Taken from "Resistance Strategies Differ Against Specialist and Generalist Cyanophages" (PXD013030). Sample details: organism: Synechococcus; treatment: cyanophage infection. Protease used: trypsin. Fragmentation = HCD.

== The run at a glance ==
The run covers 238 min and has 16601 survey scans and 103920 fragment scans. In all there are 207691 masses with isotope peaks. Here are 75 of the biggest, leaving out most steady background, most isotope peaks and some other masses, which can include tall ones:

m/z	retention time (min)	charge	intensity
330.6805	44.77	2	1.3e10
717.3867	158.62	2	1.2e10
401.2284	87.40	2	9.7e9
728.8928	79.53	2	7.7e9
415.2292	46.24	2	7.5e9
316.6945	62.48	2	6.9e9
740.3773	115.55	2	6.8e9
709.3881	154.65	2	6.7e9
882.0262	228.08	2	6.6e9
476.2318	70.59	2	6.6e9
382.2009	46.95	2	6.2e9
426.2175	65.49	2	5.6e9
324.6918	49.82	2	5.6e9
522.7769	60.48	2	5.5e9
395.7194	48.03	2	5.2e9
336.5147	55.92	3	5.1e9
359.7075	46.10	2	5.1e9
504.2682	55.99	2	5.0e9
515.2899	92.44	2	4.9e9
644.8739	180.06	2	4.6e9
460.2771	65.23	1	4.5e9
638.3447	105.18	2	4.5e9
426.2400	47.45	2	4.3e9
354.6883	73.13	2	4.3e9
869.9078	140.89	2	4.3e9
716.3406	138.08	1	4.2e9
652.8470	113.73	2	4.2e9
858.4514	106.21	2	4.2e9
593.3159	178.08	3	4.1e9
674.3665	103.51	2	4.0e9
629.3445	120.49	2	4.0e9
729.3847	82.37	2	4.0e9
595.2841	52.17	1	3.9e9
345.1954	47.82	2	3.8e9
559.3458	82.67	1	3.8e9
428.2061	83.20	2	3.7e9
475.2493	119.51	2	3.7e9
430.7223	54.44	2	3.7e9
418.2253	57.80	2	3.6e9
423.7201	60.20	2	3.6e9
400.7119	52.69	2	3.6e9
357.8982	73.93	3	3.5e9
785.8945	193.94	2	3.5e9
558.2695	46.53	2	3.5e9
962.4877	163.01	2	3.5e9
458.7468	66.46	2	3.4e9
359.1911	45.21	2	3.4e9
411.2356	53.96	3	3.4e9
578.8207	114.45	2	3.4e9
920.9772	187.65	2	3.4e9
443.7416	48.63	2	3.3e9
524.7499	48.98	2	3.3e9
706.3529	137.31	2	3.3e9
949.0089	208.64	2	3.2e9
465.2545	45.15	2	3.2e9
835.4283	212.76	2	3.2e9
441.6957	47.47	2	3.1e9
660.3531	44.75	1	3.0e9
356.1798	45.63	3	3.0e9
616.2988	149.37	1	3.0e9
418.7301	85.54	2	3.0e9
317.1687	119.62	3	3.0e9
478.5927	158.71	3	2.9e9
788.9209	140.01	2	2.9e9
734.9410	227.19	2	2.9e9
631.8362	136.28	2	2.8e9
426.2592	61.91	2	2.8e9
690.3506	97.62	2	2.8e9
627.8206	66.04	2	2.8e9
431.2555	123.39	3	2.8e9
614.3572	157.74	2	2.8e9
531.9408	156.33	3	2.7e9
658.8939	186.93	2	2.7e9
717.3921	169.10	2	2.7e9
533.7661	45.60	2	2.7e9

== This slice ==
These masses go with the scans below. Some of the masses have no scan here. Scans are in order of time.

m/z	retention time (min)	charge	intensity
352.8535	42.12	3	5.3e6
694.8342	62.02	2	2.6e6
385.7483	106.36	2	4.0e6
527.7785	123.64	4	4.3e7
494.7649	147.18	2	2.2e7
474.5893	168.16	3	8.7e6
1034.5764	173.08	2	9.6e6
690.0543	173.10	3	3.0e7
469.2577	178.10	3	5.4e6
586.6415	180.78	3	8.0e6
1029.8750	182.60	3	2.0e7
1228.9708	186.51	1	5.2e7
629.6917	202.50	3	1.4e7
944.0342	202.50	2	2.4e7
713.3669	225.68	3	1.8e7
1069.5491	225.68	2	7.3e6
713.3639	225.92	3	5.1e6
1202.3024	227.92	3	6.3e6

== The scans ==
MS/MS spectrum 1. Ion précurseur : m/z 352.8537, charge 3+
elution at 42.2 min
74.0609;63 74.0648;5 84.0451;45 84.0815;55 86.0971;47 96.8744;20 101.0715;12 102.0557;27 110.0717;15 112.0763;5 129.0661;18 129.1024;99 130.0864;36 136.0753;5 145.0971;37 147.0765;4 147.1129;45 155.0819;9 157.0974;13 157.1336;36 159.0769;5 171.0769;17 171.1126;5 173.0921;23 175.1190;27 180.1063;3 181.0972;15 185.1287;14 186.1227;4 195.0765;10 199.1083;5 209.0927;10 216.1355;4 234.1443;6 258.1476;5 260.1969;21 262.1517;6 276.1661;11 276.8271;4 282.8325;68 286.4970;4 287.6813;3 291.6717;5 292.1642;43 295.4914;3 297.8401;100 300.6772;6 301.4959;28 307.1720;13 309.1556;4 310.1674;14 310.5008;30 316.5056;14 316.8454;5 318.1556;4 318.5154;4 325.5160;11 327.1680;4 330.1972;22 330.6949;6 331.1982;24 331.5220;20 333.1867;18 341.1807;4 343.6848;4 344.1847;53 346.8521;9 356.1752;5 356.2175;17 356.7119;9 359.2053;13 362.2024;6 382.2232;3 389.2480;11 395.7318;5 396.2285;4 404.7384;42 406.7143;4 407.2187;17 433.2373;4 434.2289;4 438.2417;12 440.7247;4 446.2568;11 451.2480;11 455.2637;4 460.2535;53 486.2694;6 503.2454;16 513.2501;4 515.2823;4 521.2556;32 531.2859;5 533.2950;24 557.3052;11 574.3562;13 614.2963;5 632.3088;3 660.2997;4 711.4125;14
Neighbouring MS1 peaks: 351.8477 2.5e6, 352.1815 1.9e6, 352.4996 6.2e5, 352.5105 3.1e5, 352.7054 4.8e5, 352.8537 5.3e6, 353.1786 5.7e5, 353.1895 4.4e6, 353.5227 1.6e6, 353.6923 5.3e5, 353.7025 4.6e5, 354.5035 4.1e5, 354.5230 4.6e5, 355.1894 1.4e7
First choice: M(ox)TPHKE(cam)IK
Estimated confidence: toss-up
Other candidates: M(ox)TPHK(cam)EIK (long shot)
The peaks do not settle the modification site.
Ions assigned for the first candidate:
| m/z | ion |
|---|---|
| 74.0609 | y1^2 |
| 84.0815 | Imm-K-NH3 |
| 86.0971 | Imm-L/I |
| 110.0717 | Imm-H |
| 129.1024 | y1-H2O |
| 130.0864 | y1-NH3 |
| 147.1129 | y1 |
| 260.1969 | y2 |
| 287.6813 | y4^2 |
| 331.5220 | prec-CH4SO^3 |
| 346.8521 | prec-H2O^3 |
| 356.2175 | y5^2 |
| 395.7318 | y6-H2O^2 |
| 396.2285 | y6-NH3^2 |
| 404.7384 | y6^2 |
| 446.2568 | y3 |
| 455.2637 | y7^2 |
| 574.3562 | y4 |
| 711.4125 | y5 |

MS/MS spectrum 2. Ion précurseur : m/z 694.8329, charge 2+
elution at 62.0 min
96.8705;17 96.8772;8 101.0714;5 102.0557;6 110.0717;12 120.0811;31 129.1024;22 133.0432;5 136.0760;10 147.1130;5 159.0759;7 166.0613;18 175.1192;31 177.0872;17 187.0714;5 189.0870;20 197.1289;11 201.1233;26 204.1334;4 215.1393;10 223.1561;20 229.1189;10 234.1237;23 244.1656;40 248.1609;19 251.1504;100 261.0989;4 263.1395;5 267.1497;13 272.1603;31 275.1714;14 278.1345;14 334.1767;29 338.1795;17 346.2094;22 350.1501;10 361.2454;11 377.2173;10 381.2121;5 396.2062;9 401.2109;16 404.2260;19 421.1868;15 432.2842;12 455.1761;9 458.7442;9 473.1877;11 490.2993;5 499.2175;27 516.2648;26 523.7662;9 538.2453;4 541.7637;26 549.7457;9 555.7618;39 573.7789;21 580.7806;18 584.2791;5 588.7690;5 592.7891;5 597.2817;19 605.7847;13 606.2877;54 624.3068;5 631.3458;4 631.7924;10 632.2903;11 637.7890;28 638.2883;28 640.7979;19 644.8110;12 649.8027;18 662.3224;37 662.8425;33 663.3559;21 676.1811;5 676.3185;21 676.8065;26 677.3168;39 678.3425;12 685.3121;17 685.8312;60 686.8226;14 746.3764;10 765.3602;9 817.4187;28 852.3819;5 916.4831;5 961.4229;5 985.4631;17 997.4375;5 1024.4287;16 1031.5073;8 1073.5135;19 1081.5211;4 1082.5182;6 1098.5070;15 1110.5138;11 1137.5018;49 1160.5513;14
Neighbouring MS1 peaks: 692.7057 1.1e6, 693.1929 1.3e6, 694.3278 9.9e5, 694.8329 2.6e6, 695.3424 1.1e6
First choice: LHGC(cam)RPM(ox)EITSA picked at isotope +1
Estimated confidence: near certain
Ions assigned:
| m/z | ion |
|---|---|
| 102.0557 | Imm-E |
| 110.0717 | Imm-H |
| 133.0432 | Imm-C(cam) |
| 159.0759 | y2-H2O |
| 177.0872 | y2 |
| 223.1561 | a2 |
| 251.1504 | b2 |
| 278.1345 | y3 |
| 499.2175 | b8^2 |
| 555.7618 | b9^2 |
| 597.2817 | b10-H2O^2 |
| 605.7847 | y11-CH4SO^2 |
| 606.2877 | b10^2 |
| 624.3068 | b5 |
| 637.7890 | y11^2 |
| 638.2883 | y11^2+i |
| 640.7979 | b11-H2O^2 |
| 649.8027 | b11^2 |
| 997.4375 | b8 |
| 1082.5182 | a9 |
| 1110.5138 | b9 |
| 1137.5018 | y10 |

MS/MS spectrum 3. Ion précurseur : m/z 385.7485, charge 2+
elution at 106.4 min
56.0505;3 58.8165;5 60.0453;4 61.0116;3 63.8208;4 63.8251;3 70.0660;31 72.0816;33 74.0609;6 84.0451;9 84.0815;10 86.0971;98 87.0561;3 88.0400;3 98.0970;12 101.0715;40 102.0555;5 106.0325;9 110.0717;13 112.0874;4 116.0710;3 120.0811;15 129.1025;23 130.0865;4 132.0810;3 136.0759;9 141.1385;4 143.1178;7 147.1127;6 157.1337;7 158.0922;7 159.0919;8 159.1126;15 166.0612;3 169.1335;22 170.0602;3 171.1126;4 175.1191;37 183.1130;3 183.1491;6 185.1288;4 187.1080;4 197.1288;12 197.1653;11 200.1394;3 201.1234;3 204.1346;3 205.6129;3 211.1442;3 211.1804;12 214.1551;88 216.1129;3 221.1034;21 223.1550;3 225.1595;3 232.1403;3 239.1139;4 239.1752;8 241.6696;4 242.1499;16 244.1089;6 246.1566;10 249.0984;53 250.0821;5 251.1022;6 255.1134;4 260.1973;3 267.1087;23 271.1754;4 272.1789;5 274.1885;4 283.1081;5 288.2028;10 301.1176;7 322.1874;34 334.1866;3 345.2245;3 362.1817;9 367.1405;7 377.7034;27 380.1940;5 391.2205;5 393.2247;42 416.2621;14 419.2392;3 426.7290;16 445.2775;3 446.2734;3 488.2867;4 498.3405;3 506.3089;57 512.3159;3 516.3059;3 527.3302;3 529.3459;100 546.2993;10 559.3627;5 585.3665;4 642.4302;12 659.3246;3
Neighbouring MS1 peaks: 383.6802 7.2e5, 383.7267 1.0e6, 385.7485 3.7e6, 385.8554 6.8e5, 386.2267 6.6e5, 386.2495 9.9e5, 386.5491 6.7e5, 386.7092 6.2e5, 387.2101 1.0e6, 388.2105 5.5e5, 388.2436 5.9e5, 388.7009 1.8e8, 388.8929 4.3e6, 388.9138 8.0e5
First choice: QLLAVAR
Estimated confidence: very likely
Ions assigned:
| m/z | ion |
|---|---|
| 72.0816 | Imm-V |
| 84.0451 | Imm-Q-NH3 |
| 86.0971 | Imm-L/I |
| 101.0715 | a1 |
| 112.0874 | Imm-R-NH3 |
| 158.0922 | y1-NH3 |
| 175.1191 | y1 |
| 214.1551 | a2 |
| 242.1499 | b2 |
| 246.1566 | y2 |
| 345.2245 | y3 |
| 416.2621 | y4 |
| 512.3159 | y5-NH3 |
| 529.3459 | y5 |
| 642.4302 | y6 |

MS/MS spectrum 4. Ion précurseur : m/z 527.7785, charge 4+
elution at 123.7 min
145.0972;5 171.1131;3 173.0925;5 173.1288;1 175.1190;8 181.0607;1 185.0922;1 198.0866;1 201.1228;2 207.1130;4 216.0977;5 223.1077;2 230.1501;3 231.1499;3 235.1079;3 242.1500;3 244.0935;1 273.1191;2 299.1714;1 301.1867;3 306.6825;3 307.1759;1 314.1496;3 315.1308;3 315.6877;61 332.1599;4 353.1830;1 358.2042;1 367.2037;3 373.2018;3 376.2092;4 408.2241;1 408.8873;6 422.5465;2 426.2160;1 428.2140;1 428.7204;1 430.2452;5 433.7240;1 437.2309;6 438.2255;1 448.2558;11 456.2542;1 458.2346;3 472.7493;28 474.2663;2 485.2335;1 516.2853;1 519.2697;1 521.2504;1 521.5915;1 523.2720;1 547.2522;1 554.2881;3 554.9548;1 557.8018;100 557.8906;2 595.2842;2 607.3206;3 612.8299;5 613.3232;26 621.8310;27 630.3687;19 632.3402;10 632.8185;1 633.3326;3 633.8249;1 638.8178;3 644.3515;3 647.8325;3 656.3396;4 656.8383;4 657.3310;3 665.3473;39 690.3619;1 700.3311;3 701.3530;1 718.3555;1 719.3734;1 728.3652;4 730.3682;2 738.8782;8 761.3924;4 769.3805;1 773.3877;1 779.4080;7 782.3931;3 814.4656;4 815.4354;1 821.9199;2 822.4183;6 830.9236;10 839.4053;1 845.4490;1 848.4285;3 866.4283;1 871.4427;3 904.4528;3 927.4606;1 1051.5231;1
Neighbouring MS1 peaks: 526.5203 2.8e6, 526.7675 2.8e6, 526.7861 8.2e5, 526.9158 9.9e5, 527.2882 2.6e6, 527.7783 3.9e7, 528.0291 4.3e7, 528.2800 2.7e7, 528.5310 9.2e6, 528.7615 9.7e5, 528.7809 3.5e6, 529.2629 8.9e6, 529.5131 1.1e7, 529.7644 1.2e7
First choice: ATKFPSFSQGLAQDPTTRR
Estimated confidence: near certain
Ions assigned:
| m/z | ion |
|---|---|
| 145.0972 | a2 |
| 171.1131 | int. GL |
| 173.0925 | b2 |
| 175.1190 | y1 |
| 185.0922 | int. PS |
| 198.0866 | int. SQ-H2O |
| 207.1130 | int. SF-CO |
| 216.0977 | int. SQ |
| 230.1501 | int. TK |
| 235.1079 | int. SF |
| 242.1500 | int. GLA |
| 244.0935 | int. QD |
| 273.1191 | int. SQG |
| 299.1714 | int. QGL |
| 301.1867 | b3 |
| 306.6825 | y5-H2O^2 |
| 307.1759 | y5-NH3^2 |
| 314.1496 | int. FPS-H2O |
| 315.1308 | int. AQD |
| 315.6877 | y5^2 |
| 332.1599 | int. FPS |
| 373.2018 | y6^2 |
| 428.2140 | int. LAQD |
| 428.7204 | y7-NH3^2 |
| 430.2452 | b4-H2O |
| 433.7240 | b8^2 |
| 437.2309 | y7^2 |
| 448.2558 | b4 |
| 456.2542 | int. PTTR |
| 472.7493 | y8^2 |
| 516.2853 | y4-NH3 |
| 523.2720 | prec-H2O^4 |
| 547.2522 | int. PSFSQ |
| 554.2881 | y15^3 |
| 557.8018 | y10^2 |
| 612.8299 | y11-H2O^2 |
| 613.3232 | y11-NH3^2 |
| 621.8310 | y11^2 |
| 630.3687 | y5 |
| 632.3402 | b6 |
| 656.3396 | y12-H2O^2 |
| 656.8383 | y12-NH3^2 |
| 665.3473 | y12^2 |
| 728.3652 | y6-NH3 |
| 730.3682 | y13-NH3^2 |
| 738.8782 | y13^2 |
| 761.3924 | b7-H2O |
| 773.3877 | y14-H2O^2 |
| 779.4080 | b7 |
| 782.3931 | y14^2 |
| 821.9199 | y15-H2O^2 |
| 822.4183 | y15-NH3^2 |
| 830.9236 | y15^2 |
| 848.4285 | b8-H2O |
| 904.4528 | y16^2 |
| 927.4606 | y8-NH3 |
| 1051.5231 | b10 |

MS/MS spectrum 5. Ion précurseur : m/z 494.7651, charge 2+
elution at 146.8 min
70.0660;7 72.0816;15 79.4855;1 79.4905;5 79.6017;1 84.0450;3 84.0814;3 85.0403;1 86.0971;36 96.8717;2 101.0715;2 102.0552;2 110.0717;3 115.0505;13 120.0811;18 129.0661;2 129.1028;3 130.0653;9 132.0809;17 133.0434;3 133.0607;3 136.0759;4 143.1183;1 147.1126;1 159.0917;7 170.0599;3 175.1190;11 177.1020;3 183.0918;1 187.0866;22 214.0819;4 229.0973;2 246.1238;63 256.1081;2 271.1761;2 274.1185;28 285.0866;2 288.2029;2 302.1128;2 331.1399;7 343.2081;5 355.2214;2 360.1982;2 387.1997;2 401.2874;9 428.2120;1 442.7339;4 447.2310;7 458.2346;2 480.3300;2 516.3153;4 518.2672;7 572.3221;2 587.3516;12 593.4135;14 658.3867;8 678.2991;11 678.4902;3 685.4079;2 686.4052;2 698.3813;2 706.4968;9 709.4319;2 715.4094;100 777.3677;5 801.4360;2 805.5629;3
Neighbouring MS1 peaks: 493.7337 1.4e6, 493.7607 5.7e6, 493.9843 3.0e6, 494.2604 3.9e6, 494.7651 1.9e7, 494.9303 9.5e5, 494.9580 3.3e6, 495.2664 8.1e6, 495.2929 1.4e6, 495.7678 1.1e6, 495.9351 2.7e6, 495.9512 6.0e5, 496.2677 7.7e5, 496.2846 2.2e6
First choice: SWGAADILR
Estimated confidence: near certain
Ions assigned:
| m/z | ion |
|---|---|
| 86.0971 | Imm-L/I |
| 101.0715 | int. GA-CO |
| 129.0661 | int. GA |
| 159.0917 | Imm-W |
| 175.1190 | y1 |
| 246.1238 | a2 |
| 256.1081 | b2-H2O |
| 271.1761 | y2-NH3 |
| 274.1185 | b2 |
| 288.2029 | y2 |
| 331.1399 | b3 |
| 401.2874 | y3 |
| 442.7339 | y8-NH3^2 |
| 516.3153 | y4 |
| 587.3516 | y5 |
| 658.3867 | y6 |
| 698.3813 | y7-NH3 |
| 715.4094 | y7 |

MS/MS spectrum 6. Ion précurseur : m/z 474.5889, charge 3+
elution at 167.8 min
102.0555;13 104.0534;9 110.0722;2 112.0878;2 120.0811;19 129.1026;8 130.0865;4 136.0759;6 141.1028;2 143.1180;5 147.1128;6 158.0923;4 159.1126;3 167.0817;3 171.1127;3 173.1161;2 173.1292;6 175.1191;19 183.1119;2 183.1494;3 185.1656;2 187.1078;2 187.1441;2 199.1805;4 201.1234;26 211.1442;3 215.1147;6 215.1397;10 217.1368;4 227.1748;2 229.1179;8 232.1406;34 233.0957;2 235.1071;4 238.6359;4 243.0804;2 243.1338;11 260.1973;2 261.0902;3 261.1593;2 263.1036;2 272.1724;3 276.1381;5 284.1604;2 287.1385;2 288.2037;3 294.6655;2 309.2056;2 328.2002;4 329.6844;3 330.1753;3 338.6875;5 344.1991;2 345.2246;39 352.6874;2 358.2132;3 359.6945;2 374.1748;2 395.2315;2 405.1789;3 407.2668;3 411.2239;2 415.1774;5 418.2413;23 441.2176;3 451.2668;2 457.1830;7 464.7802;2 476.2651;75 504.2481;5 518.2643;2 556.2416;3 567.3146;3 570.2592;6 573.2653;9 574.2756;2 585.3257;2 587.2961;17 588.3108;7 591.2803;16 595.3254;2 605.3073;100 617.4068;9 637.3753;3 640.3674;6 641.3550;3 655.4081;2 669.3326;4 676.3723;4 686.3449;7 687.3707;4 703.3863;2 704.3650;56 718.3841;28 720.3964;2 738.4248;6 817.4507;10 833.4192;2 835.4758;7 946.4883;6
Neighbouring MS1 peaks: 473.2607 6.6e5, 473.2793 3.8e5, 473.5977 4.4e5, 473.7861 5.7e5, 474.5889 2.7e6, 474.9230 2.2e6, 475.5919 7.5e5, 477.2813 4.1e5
First choice: M(ox)KEVSLLEMIGR
Estimated confidence: near certain
Ions assigned:
| m/z | ion |
|---|---|
| 102.0555 | Imm-E |
| 104.0534 | Imm-M |
| 112.0878 | Imm-R-NH3 |
| 143.1180 | int. IG-CO |
| 158.0923 | y1-NH3 |
| 159.1126 | int. VS-CO |
| 171.1127 | int. IG |
| 173.1161 | y3^2 |
| 173.1292 | int. SL-CO |
| 175.1191 | y1 |
| 183.1119 | int. SL-H2O |
| 187.1078 | int. VS |
| 199.1805 | int. LL-CO |
| 201.1234 | int. SL |
| 215.1147 | y2-NH3 |
| 215.1397 | int. LE-CO |
| 227.1748 | int. LL |
| 229.1179 | int. EV |
| 232.1406 | y2 |
| 233.0957 | int. EM-CO |
| 238.6359 | y4^2 |
| 243.0804 | int. EM-H2O |
| 243.1338 | int. LE |
| 261.0902 | int. EM |
| 276.1381 | b2 |
| 287.1385 | b5-H2O^2 |
| 328.2002 | y3-NH3 |
| 345.2246 | y3 |
| 352.6874 | b6^2 |
| 374.1748 | int. LEM |
| 405.1789 | b3 |
| 476.2651 | y4 |
| 504.2481 | b4 |
| 573.2653 | b5-H2O |
| 587.2961 | y5-H2O |
| 591.2803 | b5 |
| 605.3073 | y5 |
| 640.3674 | b6-CH4SO |
| 676.3723 | a6 |
| 704.3650 | b6 |
| 817.4507 | b7 |
| 946.4883 | b8 |

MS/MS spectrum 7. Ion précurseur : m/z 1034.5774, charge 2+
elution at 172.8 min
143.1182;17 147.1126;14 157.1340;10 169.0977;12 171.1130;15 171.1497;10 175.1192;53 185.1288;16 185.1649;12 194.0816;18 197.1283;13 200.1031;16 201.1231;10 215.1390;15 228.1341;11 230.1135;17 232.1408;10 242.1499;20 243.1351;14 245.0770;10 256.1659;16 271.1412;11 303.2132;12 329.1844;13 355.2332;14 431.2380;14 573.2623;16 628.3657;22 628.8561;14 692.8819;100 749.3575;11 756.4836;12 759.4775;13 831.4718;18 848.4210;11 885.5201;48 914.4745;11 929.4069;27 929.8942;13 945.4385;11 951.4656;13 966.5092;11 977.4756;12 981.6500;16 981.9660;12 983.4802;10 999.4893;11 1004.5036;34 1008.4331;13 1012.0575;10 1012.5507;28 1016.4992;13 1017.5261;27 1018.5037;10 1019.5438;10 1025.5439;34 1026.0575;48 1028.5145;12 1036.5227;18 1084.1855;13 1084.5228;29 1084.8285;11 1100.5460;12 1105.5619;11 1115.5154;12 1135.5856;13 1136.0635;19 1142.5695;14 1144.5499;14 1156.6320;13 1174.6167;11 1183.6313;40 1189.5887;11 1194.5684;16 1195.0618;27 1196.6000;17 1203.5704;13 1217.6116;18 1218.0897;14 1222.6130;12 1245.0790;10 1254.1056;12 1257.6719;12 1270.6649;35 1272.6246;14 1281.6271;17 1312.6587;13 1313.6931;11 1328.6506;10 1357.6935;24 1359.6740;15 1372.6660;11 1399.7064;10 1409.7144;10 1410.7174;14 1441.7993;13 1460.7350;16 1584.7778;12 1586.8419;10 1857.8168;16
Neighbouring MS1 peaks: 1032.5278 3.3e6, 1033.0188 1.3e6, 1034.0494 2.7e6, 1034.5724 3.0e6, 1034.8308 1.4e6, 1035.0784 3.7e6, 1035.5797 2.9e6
First choice: IAAVLTDERVDELIVAQGR
Estimated confidence: near certain
Ions assigned:
| m/z | ion |
|---|---|
| 157.1340 | a2 |
| 175.1192 | y1 |
| 185.1288 | b2 |
| 232.1408 | y2 |
| 242.1499 | int. AAV |
| 256.1659 | b3 |
| 355.2332 | b4 |
| 431.2380 | y4 |
| 628.3657 | y11^2 |
| 692.8819 | y12^2 |
| 756.4836 | y7 |
| 885.5201 | y8 |
| 1026.0575 | prec-NH3^2 |
| 1183.6313 | b11 |
| 1312.6587 | b12 |

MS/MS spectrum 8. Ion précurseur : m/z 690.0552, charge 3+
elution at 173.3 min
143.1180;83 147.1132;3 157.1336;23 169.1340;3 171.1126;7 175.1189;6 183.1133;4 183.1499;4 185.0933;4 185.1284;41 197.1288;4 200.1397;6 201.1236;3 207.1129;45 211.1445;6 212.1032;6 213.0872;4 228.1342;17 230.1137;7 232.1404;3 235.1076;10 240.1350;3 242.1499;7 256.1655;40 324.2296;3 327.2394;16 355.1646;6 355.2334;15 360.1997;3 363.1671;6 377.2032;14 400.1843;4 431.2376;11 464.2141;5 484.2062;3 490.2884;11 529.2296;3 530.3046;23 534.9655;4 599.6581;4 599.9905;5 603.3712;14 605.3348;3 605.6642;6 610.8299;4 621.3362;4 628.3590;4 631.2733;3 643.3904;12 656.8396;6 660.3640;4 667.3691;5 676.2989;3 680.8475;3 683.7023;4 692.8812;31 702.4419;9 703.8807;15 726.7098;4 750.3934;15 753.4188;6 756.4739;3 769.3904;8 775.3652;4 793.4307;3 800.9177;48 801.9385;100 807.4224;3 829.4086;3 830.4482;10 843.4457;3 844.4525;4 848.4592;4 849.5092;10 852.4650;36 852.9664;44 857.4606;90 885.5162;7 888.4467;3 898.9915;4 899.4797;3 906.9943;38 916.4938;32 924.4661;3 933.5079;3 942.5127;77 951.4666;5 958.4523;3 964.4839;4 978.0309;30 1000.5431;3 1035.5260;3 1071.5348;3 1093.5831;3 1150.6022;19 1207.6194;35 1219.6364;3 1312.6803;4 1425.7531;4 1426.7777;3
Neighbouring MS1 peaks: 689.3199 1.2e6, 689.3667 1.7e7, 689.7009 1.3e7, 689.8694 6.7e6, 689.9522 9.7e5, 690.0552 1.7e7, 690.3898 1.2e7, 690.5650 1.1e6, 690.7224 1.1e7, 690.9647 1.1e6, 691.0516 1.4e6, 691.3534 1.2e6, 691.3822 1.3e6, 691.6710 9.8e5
Same neutral mass as scan 7, at another charge and at about the same time. Shared peaks include scan 7's b12, y1, y2, y4, y7, y8, y11^2 and y12^2.
First choice: IAAVLTDERVDELIVAQGR
Estimated confidence: near certain
Ions assigned:
| m/z | ion |
|---|---|
| 143.1180 | int. AV-CO |
| 157.1336 | a2 |
| 171.1126 | int. AV |
| 175.1189 | y1 |
| 185.1284 | b2 |
| 232.1404 | y2 |
| 242.1499 | int. AAV |
| 256.1655 | b3 |
| 327.2394 | a4 |
| 355.2334 | b4 |
| 360.1997 | y3 |
| 431.2376 | y4 |
| 530.3046 | y5 |
| 628.3590 | y11^2 |
| 643.3904 | y6 |
| 656.8396 | b12^2 |
| 692.8812 | y12^2 |
| 750.3934 | y13^2 |
| 756.4739 | y7 |
| 800.9177 | y14^2 |
| 848.4592 | y15-H2O^2 |
| 857.4606 | y15^2 |
| 885.5162 | y8 |
| 906.9943 | y16^2 |
| 933.5079 | y17-H2O^2 |
| 942.5127 | y17^2 |
| 978.0309 | y18^2 |
| 1000.5431 | y9 |
| 1312.6803 | b12 |
| 1425.7531 | b13 |

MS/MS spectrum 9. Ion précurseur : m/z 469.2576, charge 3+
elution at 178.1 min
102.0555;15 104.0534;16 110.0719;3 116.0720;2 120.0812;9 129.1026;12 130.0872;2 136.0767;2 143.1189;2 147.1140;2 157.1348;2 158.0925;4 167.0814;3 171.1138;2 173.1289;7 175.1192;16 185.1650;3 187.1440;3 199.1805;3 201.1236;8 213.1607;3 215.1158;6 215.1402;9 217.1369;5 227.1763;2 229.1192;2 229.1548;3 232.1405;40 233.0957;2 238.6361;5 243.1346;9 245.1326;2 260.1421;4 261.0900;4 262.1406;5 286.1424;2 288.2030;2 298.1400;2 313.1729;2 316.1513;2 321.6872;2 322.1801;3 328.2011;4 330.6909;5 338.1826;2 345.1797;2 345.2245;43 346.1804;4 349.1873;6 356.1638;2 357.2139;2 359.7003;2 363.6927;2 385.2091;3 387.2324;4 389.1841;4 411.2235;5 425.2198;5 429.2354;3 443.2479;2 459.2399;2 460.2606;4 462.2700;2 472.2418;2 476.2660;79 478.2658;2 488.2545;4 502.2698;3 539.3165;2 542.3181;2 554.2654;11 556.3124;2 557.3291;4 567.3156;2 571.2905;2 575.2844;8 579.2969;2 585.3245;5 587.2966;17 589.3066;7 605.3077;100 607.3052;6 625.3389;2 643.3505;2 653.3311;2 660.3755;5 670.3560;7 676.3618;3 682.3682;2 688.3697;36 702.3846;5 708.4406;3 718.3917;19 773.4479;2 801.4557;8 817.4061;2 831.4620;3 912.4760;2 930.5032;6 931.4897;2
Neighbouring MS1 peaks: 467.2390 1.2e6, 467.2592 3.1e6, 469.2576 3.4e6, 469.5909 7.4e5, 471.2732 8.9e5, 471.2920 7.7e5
Relative to scan 6, the neutral mass is about 15.99 Da lighter. Shared peaks include scan 6's y1, y2, y3, y4, y4^2 and y5. Shifted by that mass: that scan's b2 to 260.1421, b3 to 389.1841, b4 to 488.2545, b5 to 575.2844, b6 to 688.3697.
First choice: MKEVSLLEMIGR
Estimated confidence: near certain
Ions assigned:
| m/z | ion |
|---|---|
| 102.0555 | Imm-E |
| 104.0534 | Imm-M |
| 143.1189 | int. IG-CO |
| 158.0925 | y1-NH3 |
| 171.1138 | int. IG |
| 173.1289 | int. SL-CO |
| 175.1192 | y1 |
| 199.1805 | int. LL-CO |
| 201.1236 | int. SL |
| 215.1158 | y2-NH3 |
| 215.1402 | int. LE-CO |
| 217.1369 | int. MI-CO |
| 227.1763 | int. LL |
| 229.1192 | int. EV |
| 232.1405 | y2 |
| 233.0957 | int. EM-CO |
| 238.6361 | y4^2 |
| 243.1346 | int. LE |
| 245.1326 | int. MI |
| 260.1421 | b2 |
| 261.0900 | int. EM |
| 298.1400 | int. EVS-H2O |
| 316.1513 | int. EVS |
| 328.2011 | y3-NH3 |
| 345.2245 | y3 |
| 357.2139 | int. KEV |
| 359.7003 | y6^2 |
| 389.1841 | b3 |
| 429.2354 | int. EVSL |
| 443.2479 | int. SLLE |
| 459.2399 | y4-NH3 |
| 460.2606 | a4 |
| 476.2660 | y4 |
| 488.2545 | b4 |
| 575.2844 | b5 |
| 579.2969 | b10-NH3^2 |
| 587.2966 | y5-H2O |
| 605.3077 | y5 |
| 660.3755 | a6 |
| 670.3560 | b6-H2O |
| 688.3697 | b6 |
| 718.3917 | y6 |
| 801.4557 | b7 |
| 930.5032 | b8 |

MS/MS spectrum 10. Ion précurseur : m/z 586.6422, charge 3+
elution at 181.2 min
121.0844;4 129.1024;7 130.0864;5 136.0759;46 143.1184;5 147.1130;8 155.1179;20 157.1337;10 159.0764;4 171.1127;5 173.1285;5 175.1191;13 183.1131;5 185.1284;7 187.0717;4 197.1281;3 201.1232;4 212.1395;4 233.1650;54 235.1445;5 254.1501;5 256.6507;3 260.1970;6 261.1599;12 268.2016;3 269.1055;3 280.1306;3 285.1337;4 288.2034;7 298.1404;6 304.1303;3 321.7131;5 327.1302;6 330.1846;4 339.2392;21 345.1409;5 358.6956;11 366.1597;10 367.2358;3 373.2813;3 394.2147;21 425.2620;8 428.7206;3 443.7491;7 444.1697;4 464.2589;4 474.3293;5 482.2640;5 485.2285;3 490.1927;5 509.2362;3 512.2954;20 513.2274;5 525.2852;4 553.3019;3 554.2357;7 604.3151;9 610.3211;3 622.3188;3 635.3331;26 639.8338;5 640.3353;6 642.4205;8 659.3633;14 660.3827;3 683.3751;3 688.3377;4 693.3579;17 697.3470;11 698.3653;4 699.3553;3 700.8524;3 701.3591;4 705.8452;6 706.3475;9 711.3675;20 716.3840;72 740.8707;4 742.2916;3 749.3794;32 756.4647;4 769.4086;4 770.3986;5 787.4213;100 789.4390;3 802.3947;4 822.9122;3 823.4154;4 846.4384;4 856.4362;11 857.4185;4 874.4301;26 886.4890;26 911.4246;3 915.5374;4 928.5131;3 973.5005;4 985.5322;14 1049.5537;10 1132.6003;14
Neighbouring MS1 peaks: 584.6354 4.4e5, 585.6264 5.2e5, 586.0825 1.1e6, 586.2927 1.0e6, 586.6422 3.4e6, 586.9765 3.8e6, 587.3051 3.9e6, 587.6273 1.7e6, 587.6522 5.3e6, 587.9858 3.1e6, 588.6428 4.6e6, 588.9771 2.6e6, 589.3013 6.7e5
First choice: LFPMHFGGDNPATLLK
Estimated confidence: near certain
Ions assigned:
| m/z | ion |
|---|---|
| 129.1024 | y1-H2O |
| 130.0864 | y1-NH3 |
| 147.1130 | y1 |
| 233.1650 | a2 |
| 260.1970 | y2 |
| 261.1599 | b2 |
| 321.7131 | y6^2 |
| 327.1302 | int. DNP |
| 366.1597 | int. PMH |
| 373.2813 | y3 |
| 474.3293 | y4 |
| 513.2274 | int. FPMH |
| 635.3331 | y12^2 |
| 642.4205 | y6 |
| 700.8524 | y13^2 |
| 701.3591 | y13^2+i |
| 740.8707 | y14-NH3^2 |
| 749.3794 | y14^2 |
| 756.4647 | y7 |
| 822.9122 | y15^2 |
| 823.4154 | y15^2+i |
| 928.5131 | y9 |
| 985.5322 | y10 |
| 1132.6003 | y11 |

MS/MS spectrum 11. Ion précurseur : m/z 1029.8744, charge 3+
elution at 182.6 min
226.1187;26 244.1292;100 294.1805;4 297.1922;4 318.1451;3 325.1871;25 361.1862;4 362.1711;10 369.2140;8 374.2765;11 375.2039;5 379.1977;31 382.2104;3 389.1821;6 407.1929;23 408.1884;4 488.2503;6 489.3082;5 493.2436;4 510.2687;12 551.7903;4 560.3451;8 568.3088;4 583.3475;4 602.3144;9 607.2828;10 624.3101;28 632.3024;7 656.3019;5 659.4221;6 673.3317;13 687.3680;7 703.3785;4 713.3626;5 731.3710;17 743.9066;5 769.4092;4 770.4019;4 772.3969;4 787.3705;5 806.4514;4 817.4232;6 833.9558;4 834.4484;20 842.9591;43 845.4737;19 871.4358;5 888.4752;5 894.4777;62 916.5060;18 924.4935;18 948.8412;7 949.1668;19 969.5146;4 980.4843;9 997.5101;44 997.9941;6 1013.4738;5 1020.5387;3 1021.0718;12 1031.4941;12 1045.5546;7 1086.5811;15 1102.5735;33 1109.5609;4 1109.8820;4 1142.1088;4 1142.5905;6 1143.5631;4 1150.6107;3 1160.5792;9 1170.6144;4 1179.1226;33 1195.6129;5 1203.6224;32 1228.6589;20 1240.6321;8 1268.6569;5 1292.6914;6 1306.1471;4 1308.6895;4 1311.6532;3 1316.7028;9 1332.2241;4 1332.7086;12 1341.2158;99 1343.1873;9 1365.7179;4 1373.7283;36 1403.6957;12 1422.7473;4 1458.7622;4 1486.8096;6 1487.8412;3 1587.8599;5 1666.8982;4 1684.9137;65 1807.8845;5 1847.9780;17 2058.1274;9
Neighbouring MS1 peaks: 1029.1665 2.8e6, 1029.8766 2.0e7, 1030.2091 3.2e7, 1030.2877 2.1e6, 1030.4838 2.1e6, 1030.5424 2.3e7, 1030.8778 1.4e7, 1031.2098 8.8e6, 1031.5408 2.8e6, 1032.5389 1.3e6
First choice: TAAYPQVGQNPIYPTLGLTGEAGEVADKVK
Estimated confidence: near certain
Ions assigned:
| m/z | ion |
|---|---|
| 226.1187 | b3-H2O |
| 244.1292 | b3 |
| 325.1871 | int. PQV |
| 362.1711 | int. YPT |
| 369.2140 | int. PTLG |
| 374.2765 | y3 |
| 379.1977 | a4 |
| 382.2104 | int. PQVG |
| 389.1821 | b4-H2O |
| 407.1929 | b4 |
| 488.2503 | int. YPQV |
| 489.3082 | y4 |
| 510.2687 | int. PQVGQ |
| 551.7903 | y11^2 |
| 560.3451 | y5 |
| 583.3475 | int. PTLGLT |
| 602.3144 | y12^2 |
| 624.3101 | int. PQVGQN |
| 632.3024 | b6 |
| 687.3680 | y14^2 |
| 703.3785 | a7 |
| 713.3626 | b7-H2O |
| 731.3710 | b7 |
| 743.9066 | y15^2 |
| 833.9558 | y17-H2O^2 |
| 834.4484 | y17-NH3^2 |
| 842.9591 | y17^2 |
| 845.4737 | y8 |
| 916.5060 | y9 |
| 924.4935 | y18^2 |
| 1013.4738 | b10-NH3 |
| 1045.5546 | y10 |
| 1086.5811 | y21^2 |
| 1102.5735 | y11 |
| 1150.6107 | y22^2 |
| 1170.6144 | y23-NH3^2 |
| 1179.1226 | y23^2 |
| 1203.6224 | y12 |
| 1228.6589 | y24^2 |
| 1240.6321 | b12 |
| 1292.6914 | y25^2 |
| 1316.7028 | y13 |
| 1332.7086 | y26-NH3^2 |
| 1341.2158 | y26^2 |
| 1373.7283 | y14 |
| 1403.6957 | b13 |
| 1422.7473 | y27^2 |
| 1486.8096 | y15 |
| 1587.8599 | y16 |
| 1666.8982 | y17-H2O |
| 1684.9137 | y17 |
| 1847.9780 | y18 |
| 2058.1274 | y20 |

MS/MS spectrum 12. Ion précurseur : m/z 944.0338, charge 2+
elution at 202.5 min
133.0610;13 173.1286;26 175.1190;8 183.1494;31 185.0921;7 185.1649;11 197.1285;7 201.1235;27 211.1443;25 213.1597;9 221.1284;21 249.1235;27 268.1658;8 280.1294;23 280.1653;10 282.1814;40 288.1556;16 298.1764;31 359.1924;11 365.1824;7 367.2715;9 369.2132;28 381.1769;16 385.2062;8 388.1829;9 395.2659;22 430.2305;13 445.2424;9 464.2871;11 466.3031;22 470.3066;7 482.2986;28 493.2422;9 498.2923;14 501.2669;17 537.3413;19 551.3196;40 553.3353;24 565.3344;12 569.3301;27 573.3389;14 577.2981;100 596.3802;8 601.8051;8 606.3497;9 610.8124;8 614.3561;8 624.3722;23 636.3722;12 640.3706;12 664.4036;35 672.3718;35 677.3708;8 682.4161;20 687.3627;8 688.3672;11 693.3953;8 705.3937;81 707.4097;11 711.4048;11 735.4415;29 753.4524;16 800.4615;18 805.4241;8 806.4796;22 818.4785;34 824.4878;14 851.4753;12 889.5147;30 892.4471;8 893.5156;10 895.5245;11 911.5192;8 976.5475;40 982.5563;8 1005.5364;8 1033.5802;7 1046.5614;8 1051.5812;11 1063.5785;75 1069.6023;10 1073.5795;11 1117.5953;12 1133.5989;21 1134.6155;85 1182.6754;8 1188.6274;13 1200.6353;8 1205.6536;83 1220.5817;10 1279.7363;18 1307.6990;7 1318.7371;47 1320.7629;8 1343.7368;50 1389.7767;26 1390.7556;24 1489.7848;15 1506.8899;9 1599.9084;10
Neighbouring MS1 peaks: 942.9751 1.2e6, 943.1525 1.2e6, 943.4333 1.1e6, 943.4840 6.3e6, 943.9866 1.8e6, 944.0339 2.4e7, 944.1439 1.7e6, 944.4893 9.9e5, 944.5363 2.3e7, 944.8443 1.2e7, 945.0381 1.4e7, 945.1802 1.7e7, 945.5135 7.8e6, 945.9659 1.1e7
First choice: TVSPLALAASSAIKPVTFN
Estimated confidence: near certain
Ions assigned:
| m/z | ion |
|---|---|
| 133.0610 | y1 |
| 173.1286 | a2 |
| 183.1494 | int. PL-CO |
| 185.0921 | int. SP |
| 197.1285 | int. PV |
| 201.1235 | b2 |
| 211.1443 | int. PL |
| 221.1284 | int. TF-CO |
| 249.1235 | int. TF |
| 280.1294 | y2 |
| 280.1653 | int. SPL-H2O |
| 282.1814 | int. PLA |
| 288.1556 | b3 |
| 298.1764 | int. SPL |
| 359.1924 | int. SSAI |
| 369.2132 | int. SPLA |
| 381.1769 | y3 |
| 385.2062 | b4 |
| 395.2659 | int. PLAL |
| 445.2424 | int. PVTF |
| 466.3031 | int. PLALA |
| 498.2923 | b5 |
| 537.3413 | int. PLALAA |
| 551.3196 | b6-H2O |
| 569.3301 | b6 |
| 577.2981 | y5 |
| 664.4036 | b7-H2O |
| 682.4161 | b7 |
| 688.3672 | y6-NH3 |
| 705.3937 | y6 |
| 735.4415 | b8-H2O |
| 753.4524 | b8 |
| 800.4615 | y16^2 |
| 806.4796 | b9-H2O |
| 818.4785 | y7 |
| 824.4878 | b9 |
| 889.5147 | y8 |
| 893.5156 | y18^2 |
| 911.5192 | b10 |
| 976.5475 | y9 |
| 1046.5614 | y10-NH3 |
| 1051.5812 | b12-H2O |
| 1063.5785 | y10 |
| 1117.5953 | y11-NH3 |
| 1134.6155 | y11 |
| 1182.6754 | b13 |
| 1188.6274 | y12-NH3 |
| 1205.6536 | y12 |
| 1318.7371 | y13 |
| 1389.7767 | y14 |
| 1506.8899 | b16 |
| 1599.9084 | y16 |

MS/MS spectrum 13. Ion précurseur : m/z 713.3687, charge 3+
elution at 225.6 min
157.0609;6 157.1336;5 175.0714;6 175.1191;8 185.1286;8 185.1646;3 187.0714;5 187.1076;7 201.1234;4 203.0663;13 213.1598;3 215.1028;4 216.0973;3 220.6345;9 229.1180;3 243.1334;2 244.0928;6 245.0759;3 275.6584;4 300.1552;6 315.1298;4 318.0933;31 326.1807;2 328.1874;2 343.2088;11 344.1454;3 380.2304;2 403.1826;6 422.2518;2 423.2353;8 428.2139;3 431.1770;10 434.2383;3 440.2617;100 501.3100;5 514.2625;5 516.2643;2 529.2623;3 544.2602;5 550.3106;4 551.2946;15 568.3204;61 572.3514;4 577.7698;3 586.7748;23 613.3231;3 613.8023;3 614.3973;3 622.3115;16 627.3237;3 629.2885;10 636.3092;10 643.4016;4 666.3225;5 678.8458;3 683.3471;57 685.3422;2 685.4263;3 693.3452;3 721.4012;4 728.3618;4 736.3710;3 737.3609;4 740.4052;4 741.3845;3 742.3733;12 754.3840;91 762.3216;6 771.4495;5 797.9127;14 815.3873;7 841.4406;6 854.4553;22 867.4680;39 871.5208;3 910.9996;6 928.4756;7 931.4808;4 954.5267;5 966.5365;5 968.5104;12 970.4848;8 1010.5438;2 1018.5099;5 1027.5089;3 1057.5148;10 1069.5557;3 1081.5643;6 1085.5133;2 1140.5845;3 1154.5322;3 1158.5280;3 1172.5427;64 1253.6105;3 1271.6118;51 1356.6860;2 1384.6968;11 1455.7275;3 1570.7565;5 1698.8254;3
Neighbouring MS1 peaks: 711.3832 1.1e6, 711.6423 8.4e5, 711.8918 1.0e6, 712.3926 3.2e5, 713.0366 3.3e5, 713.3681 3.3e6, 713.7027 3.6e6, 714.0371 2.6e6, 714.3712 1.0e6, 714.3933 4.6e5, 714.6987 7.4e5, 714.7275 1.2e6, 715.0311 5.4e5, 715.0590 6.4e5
First choice: SDDLLDRLEDVLADQPPAR
Estimated confidence: very likely
Ions assigned:
| m/z | ion |
|---|---|
| 157.1336 | int. LA-CO |
| 175.0714 | a2 |
| 175.1191 | y1 |
| 185.1286 | int. LA |
| 185.1646 | int. VL-CO |
| 187.0714 | int. AD |
| 187.1076 | int. DV-CO |
| 201.1234 | int. DL-CO |
| 203.0663 | b2 |
| 213.1598 | int. VL |
| 215.1028 | int. DV |
| 216.0973 | int. DQ-CO |
| 220.6345 | y4^2 |
| 229.1180 | int. DL |
| 243.1334 | int. LE |
| 244.0928 | int. DQ |
| 245.0759 | int. ED |
| 300.1552 | int. LAD |
| 315.1298 | int. ADQ |
| 318.0933 | b3 |
| 326.1807 | y3-NH3 |
| 328.1874 | int. DVL |
| 343.2088 | y3 |
| 344.1454 | int. DDL |
| 403.1826 | a4 |
| 422.2518 | y4-H2O |
| 423.2353 | y4-NH3 |
| 428.2139 | int. LADQ |
| 431.1770 | b4 |
| 434.2383 | y8^2 |
| 440.2617 | y4 |
| 514.2625 | int. DRLE |
| 516.2643 | a5 |
| 529.2623 | b9^2 |
| 544.2602 | b5 |
| 551.2946 | y5-NH3 |
| 568.3204 | y5 |
| 577.7698 | b10-H2O^2 |
| 586.7748 | b10^2 |
| 636.3092 | b11^2 |
| 666.3225 | y6-NH3 |
| 683.3471 | y6 |
| 736.3710 | y7-H2O |
| 737.3609 | y7-NH3 |
| 740.4052 | y13^2 |
| 754.3840 | y7 |
| 797.9127 | y14^2 |
| 815.3873 | b7 |
| 854.4553 | y15^2 |
| 867.4680 | y8 |
| 910.9996 | y16^2 |
| 928.4756 | b8 |
| 966.5365 | y9 |
| 968.5104 | y17^2 |
| 1057.5148 | b9 |
| 1081.5643 | y10 |
| 1154.5322 | b10-H2O |
| 1172.5427 | b10 |
| 1253.6105 | b11-H2O |
| 1271.6118 | b11 |
| 1384.6968 | b12 |
| 1455.7275 | b13 |
| 1570.7565 | b14 |
| 1698.8254 | b15 |

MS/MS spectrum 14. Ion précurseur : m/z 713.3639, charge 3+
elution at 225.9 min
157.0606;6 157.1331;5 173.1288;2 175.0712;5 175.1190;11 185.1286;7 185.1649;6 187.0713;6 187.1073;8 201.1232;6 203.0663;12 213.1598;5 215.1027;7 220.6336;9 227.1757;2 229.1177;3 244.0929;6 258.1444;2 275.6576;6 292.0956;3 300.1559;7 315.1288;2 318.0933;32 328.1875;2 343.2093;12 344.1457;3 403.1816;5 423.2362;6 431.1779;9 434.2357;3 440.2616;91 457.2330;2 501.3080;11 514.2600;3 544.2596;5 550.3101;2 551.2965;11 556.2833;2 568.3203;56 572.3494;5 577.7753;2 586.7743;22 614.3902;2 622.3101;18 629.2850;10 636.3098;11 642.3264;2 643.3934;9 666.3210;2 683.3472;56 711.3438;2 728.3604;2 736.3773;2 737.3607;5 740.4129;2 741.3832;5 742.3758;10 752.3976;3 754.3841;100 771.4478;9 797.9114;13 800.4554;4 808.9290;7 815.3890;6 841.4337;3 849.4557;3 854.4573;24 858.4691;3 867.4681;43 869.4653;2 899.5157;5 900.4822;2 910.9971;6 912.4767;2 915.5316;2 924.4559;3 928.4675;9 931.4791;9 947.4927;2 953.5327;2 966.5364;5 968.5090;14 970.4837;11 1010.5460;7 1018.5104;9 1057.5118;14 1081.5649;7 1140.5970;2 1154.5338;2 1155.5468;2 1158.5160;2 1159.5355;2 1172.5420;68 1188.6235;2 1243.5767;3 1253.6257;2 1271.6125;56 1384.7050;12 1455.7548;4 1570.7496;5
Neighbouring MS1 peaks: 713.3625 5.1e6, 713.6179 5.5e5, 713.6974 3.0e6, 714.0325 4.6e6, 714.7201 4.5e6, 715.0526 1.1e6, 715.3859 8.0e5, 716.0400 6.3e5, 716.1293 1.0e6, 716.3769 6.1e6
Same precursor as scan 13 and at about the same time. Recurring here: scan 13's y8, y8^2, y9, y10, y14^2, y15^2, y16^2 and y17^2.
First choice: SDDLLDRLEDVLADQPPAR
Estimated confidence: near certain
Ions assigned:
| m/z | ion |
|---|---|
| 157.1331 | int. LA-CO |
| 175.0712 | a2 |
| 175.1190 | y1 |
| 185.1286 | int. LA |
| 185.1649 | int. VL-CO |
| 187.0713 | int. AD |
| 187.1073 | int. DV-CO |
| 201.1232 | int. DL-CO |
| 203.0663 | b2 |
| 213.1598 | int. VL |
| 215.1027 | int. DV |
| 220.6336 | y4^2 |
| 227.1757 | int. LL |
| 229.1177 | int. DL |
| 244.0929 | int. DQ |
| 300.1559 | int. LAD |
| 315.1288 | int. ADQ |
| 318.0933 | b3 |
| 328.1875 | int. DVL |
| 343.2093 | y3 |
| 344.1457 | int. DDL |
| 403.1816 | a4 |
| 423.2362 | y4-NH3 |
| 431.1779 | b4 |
| 434.2357 | y8^2 |
| 440.2616 | y4 |
| 457.2330 | int. DDLL |
| 514.2600 | int. DRLE |
| 544.2596 | b5 |
| 551.2965 | y5-NH3 |
| 568.3203 | y5 |
| 577.7753 | b10-H2O^2 |
| 586.7743 | b10^2 |
| 636.3098 | b11^2 |
| 666.3210 | y6-NH3 |
| 683.3472 | y6 |
| 736.3773 | y7-H2O |
| 737.3607 | y7-NH3 |
| 754.3841 | y7 |
| 797.9114 | y14^2 |
| 815.3890 | b7 |
| 849.4557 | y8-H2O |
| 854.4573 | y15^2 |
| 867.4681 | y8 |
| 900.4822 | a8 |
| 910.9971 | y16^2 |
| 928.4675 | b8 |
| 966.5364 | y9 |
| 968.5090 | y17^2 |
| 1057.5118 | b9 |
| 1081.5649 | y10 |
| 1154.5338 | b10-H2O |
| 1155.5468 | b10-H2O+i |
| 1172.5420 | b10 |
| 1271.6125 | b11 |
| 1384.7050 | b12 |
| 1570.7496 | b14 |

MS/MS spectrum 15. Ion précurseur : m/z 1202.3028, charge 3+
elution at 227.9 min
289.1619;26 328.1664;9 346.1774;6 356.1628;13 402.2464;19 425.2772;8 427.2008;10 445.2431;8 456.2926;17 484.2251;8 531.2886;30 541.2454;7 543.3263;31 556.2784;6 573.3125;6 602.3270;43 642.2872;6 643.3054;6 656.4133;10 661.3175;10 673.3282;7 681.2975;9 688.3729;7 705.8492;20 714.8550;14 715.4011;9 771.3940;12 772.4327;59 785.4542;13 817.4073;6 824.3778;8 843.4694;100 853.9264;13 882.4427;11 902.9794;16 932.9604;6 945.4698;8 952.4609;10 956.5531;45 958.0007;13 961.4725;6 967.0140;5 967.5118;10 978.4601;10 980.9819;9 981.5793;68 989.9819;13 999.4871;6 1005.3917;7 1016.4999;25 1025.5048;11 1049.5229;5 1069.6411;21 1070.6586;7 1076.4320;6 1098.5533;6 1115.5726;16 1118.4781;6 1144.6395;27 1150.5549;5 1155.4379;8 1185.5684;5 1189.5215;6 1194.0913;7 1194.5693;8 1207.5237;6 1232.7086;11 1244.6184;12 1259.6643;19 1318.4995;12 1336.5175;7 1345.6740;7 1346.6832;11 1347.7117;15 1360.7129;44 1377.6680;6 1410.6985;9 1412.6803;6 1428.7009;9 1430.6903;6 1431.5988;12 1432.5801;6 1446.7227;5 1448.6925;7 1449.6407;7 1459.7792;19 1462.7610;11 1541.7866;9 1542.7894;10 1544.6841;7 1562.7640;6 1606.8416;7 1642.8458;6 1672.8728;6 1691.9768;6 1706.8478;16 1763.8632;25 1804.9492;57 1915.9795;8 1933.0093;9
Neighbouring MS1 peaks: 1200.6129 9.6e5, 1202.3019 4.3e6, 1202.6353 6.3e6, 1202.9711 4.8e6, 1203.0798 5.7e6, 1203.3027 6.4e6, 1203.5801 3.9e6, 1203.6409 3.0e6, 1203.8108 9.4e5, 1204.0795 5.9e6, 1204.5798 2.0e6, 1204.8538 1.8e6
First choice: LLNEAFEQAVETTLIQPTFVTDYPVEISPLAR
Estimated confidence: near certain
Ions assigned:
| m/z | ion |
|---|---|
| 328.1664 | int. PTF-H2O |
| 346.1774 | int. PTF |
| 445.2431 | int. PTFV |
| 456.2926 | y4 |
| 543.3263 | y5 |
| 656.4133 | y6 |
| 661.3175 | int. PTFVTD |
| 688.3729 | b6 |
| 785.4542 | y7 |
| 817.4073 | b7 |
| 902.9794 | y16^2 |
| 945.4698 | b8 |
| 958.0007 | y17-H2O^2 |
| 967.0140 | y17^2 |
| 967.5118 | y17^2+i |
| 981.5793 | y9 |
| 999.4871 | b9-NH3 |
| 1016.4999 | b9 |
| 1098.5533 | b10-NH3 |
| 1115.5726 | b10 |
| 1144.6395 | y10 |
| 1244.6184 | b11 |
| 1259.6643 | y11 |
| 1345.6740 | b12 |
| 1346.6832 | b12+i |
| 1360.7129 | y12 |
| 1428.7009 | b13-H2O |
| 1446.7227 | b13 |
| 1459.7792 | y13 |
| 1541.7866 | b14-H2O |
| 1542.7894 | b14-NH3 |
| 1606.8416 | y14 |
| 1672.8728 | b15 |
| 1804.9492 | y16 |
| 1915.9795 | y17-NH3 |
| 1933.0093 | y17 |

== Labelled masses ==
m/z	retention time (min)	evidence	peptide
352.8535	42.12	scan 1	M(ox)TPHKE(cam)IK (uncertain)
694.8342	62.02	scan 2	LHGC(cam)RPM(ox)EITSA picked at isotope +1
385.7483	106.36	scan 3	QLLAVAR
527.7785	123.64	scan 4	ATKFPSFSQGLAQDPTTRR
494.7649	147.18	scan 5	SWGAADILR
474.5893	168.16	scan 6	M(ox)KEVSLLEMIGR
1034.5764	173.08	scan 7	IAAVLTDERVDELIVAQGR
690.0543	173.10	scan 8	IAAVLTDERVDELIVAQGR
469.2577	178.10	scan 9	MKEVSLLEMIGR
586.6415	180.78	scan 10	LFPMHFGGDNPATLLK
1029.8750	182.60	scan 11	TAAYPQVGQNPIYPTLGLTGEAGEVADKVK
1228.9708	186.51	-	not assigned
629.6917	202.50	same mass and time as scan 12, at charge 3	TVSPLALAASSAIKPVTFN
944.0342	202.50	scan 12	TVSPLALAASSAIKPVTFN
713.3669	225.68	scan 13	SDDLLDRLEDVLADQPPAR
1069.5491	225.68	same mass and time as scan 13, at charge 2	SDDLLDRLEDVLADQPPAR
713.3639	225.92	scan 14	SDDLLDRLEDVLADQPPAR
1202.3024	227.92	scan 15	LLNEAFEQAVETTLIQPTFVTDYPVEISPLAR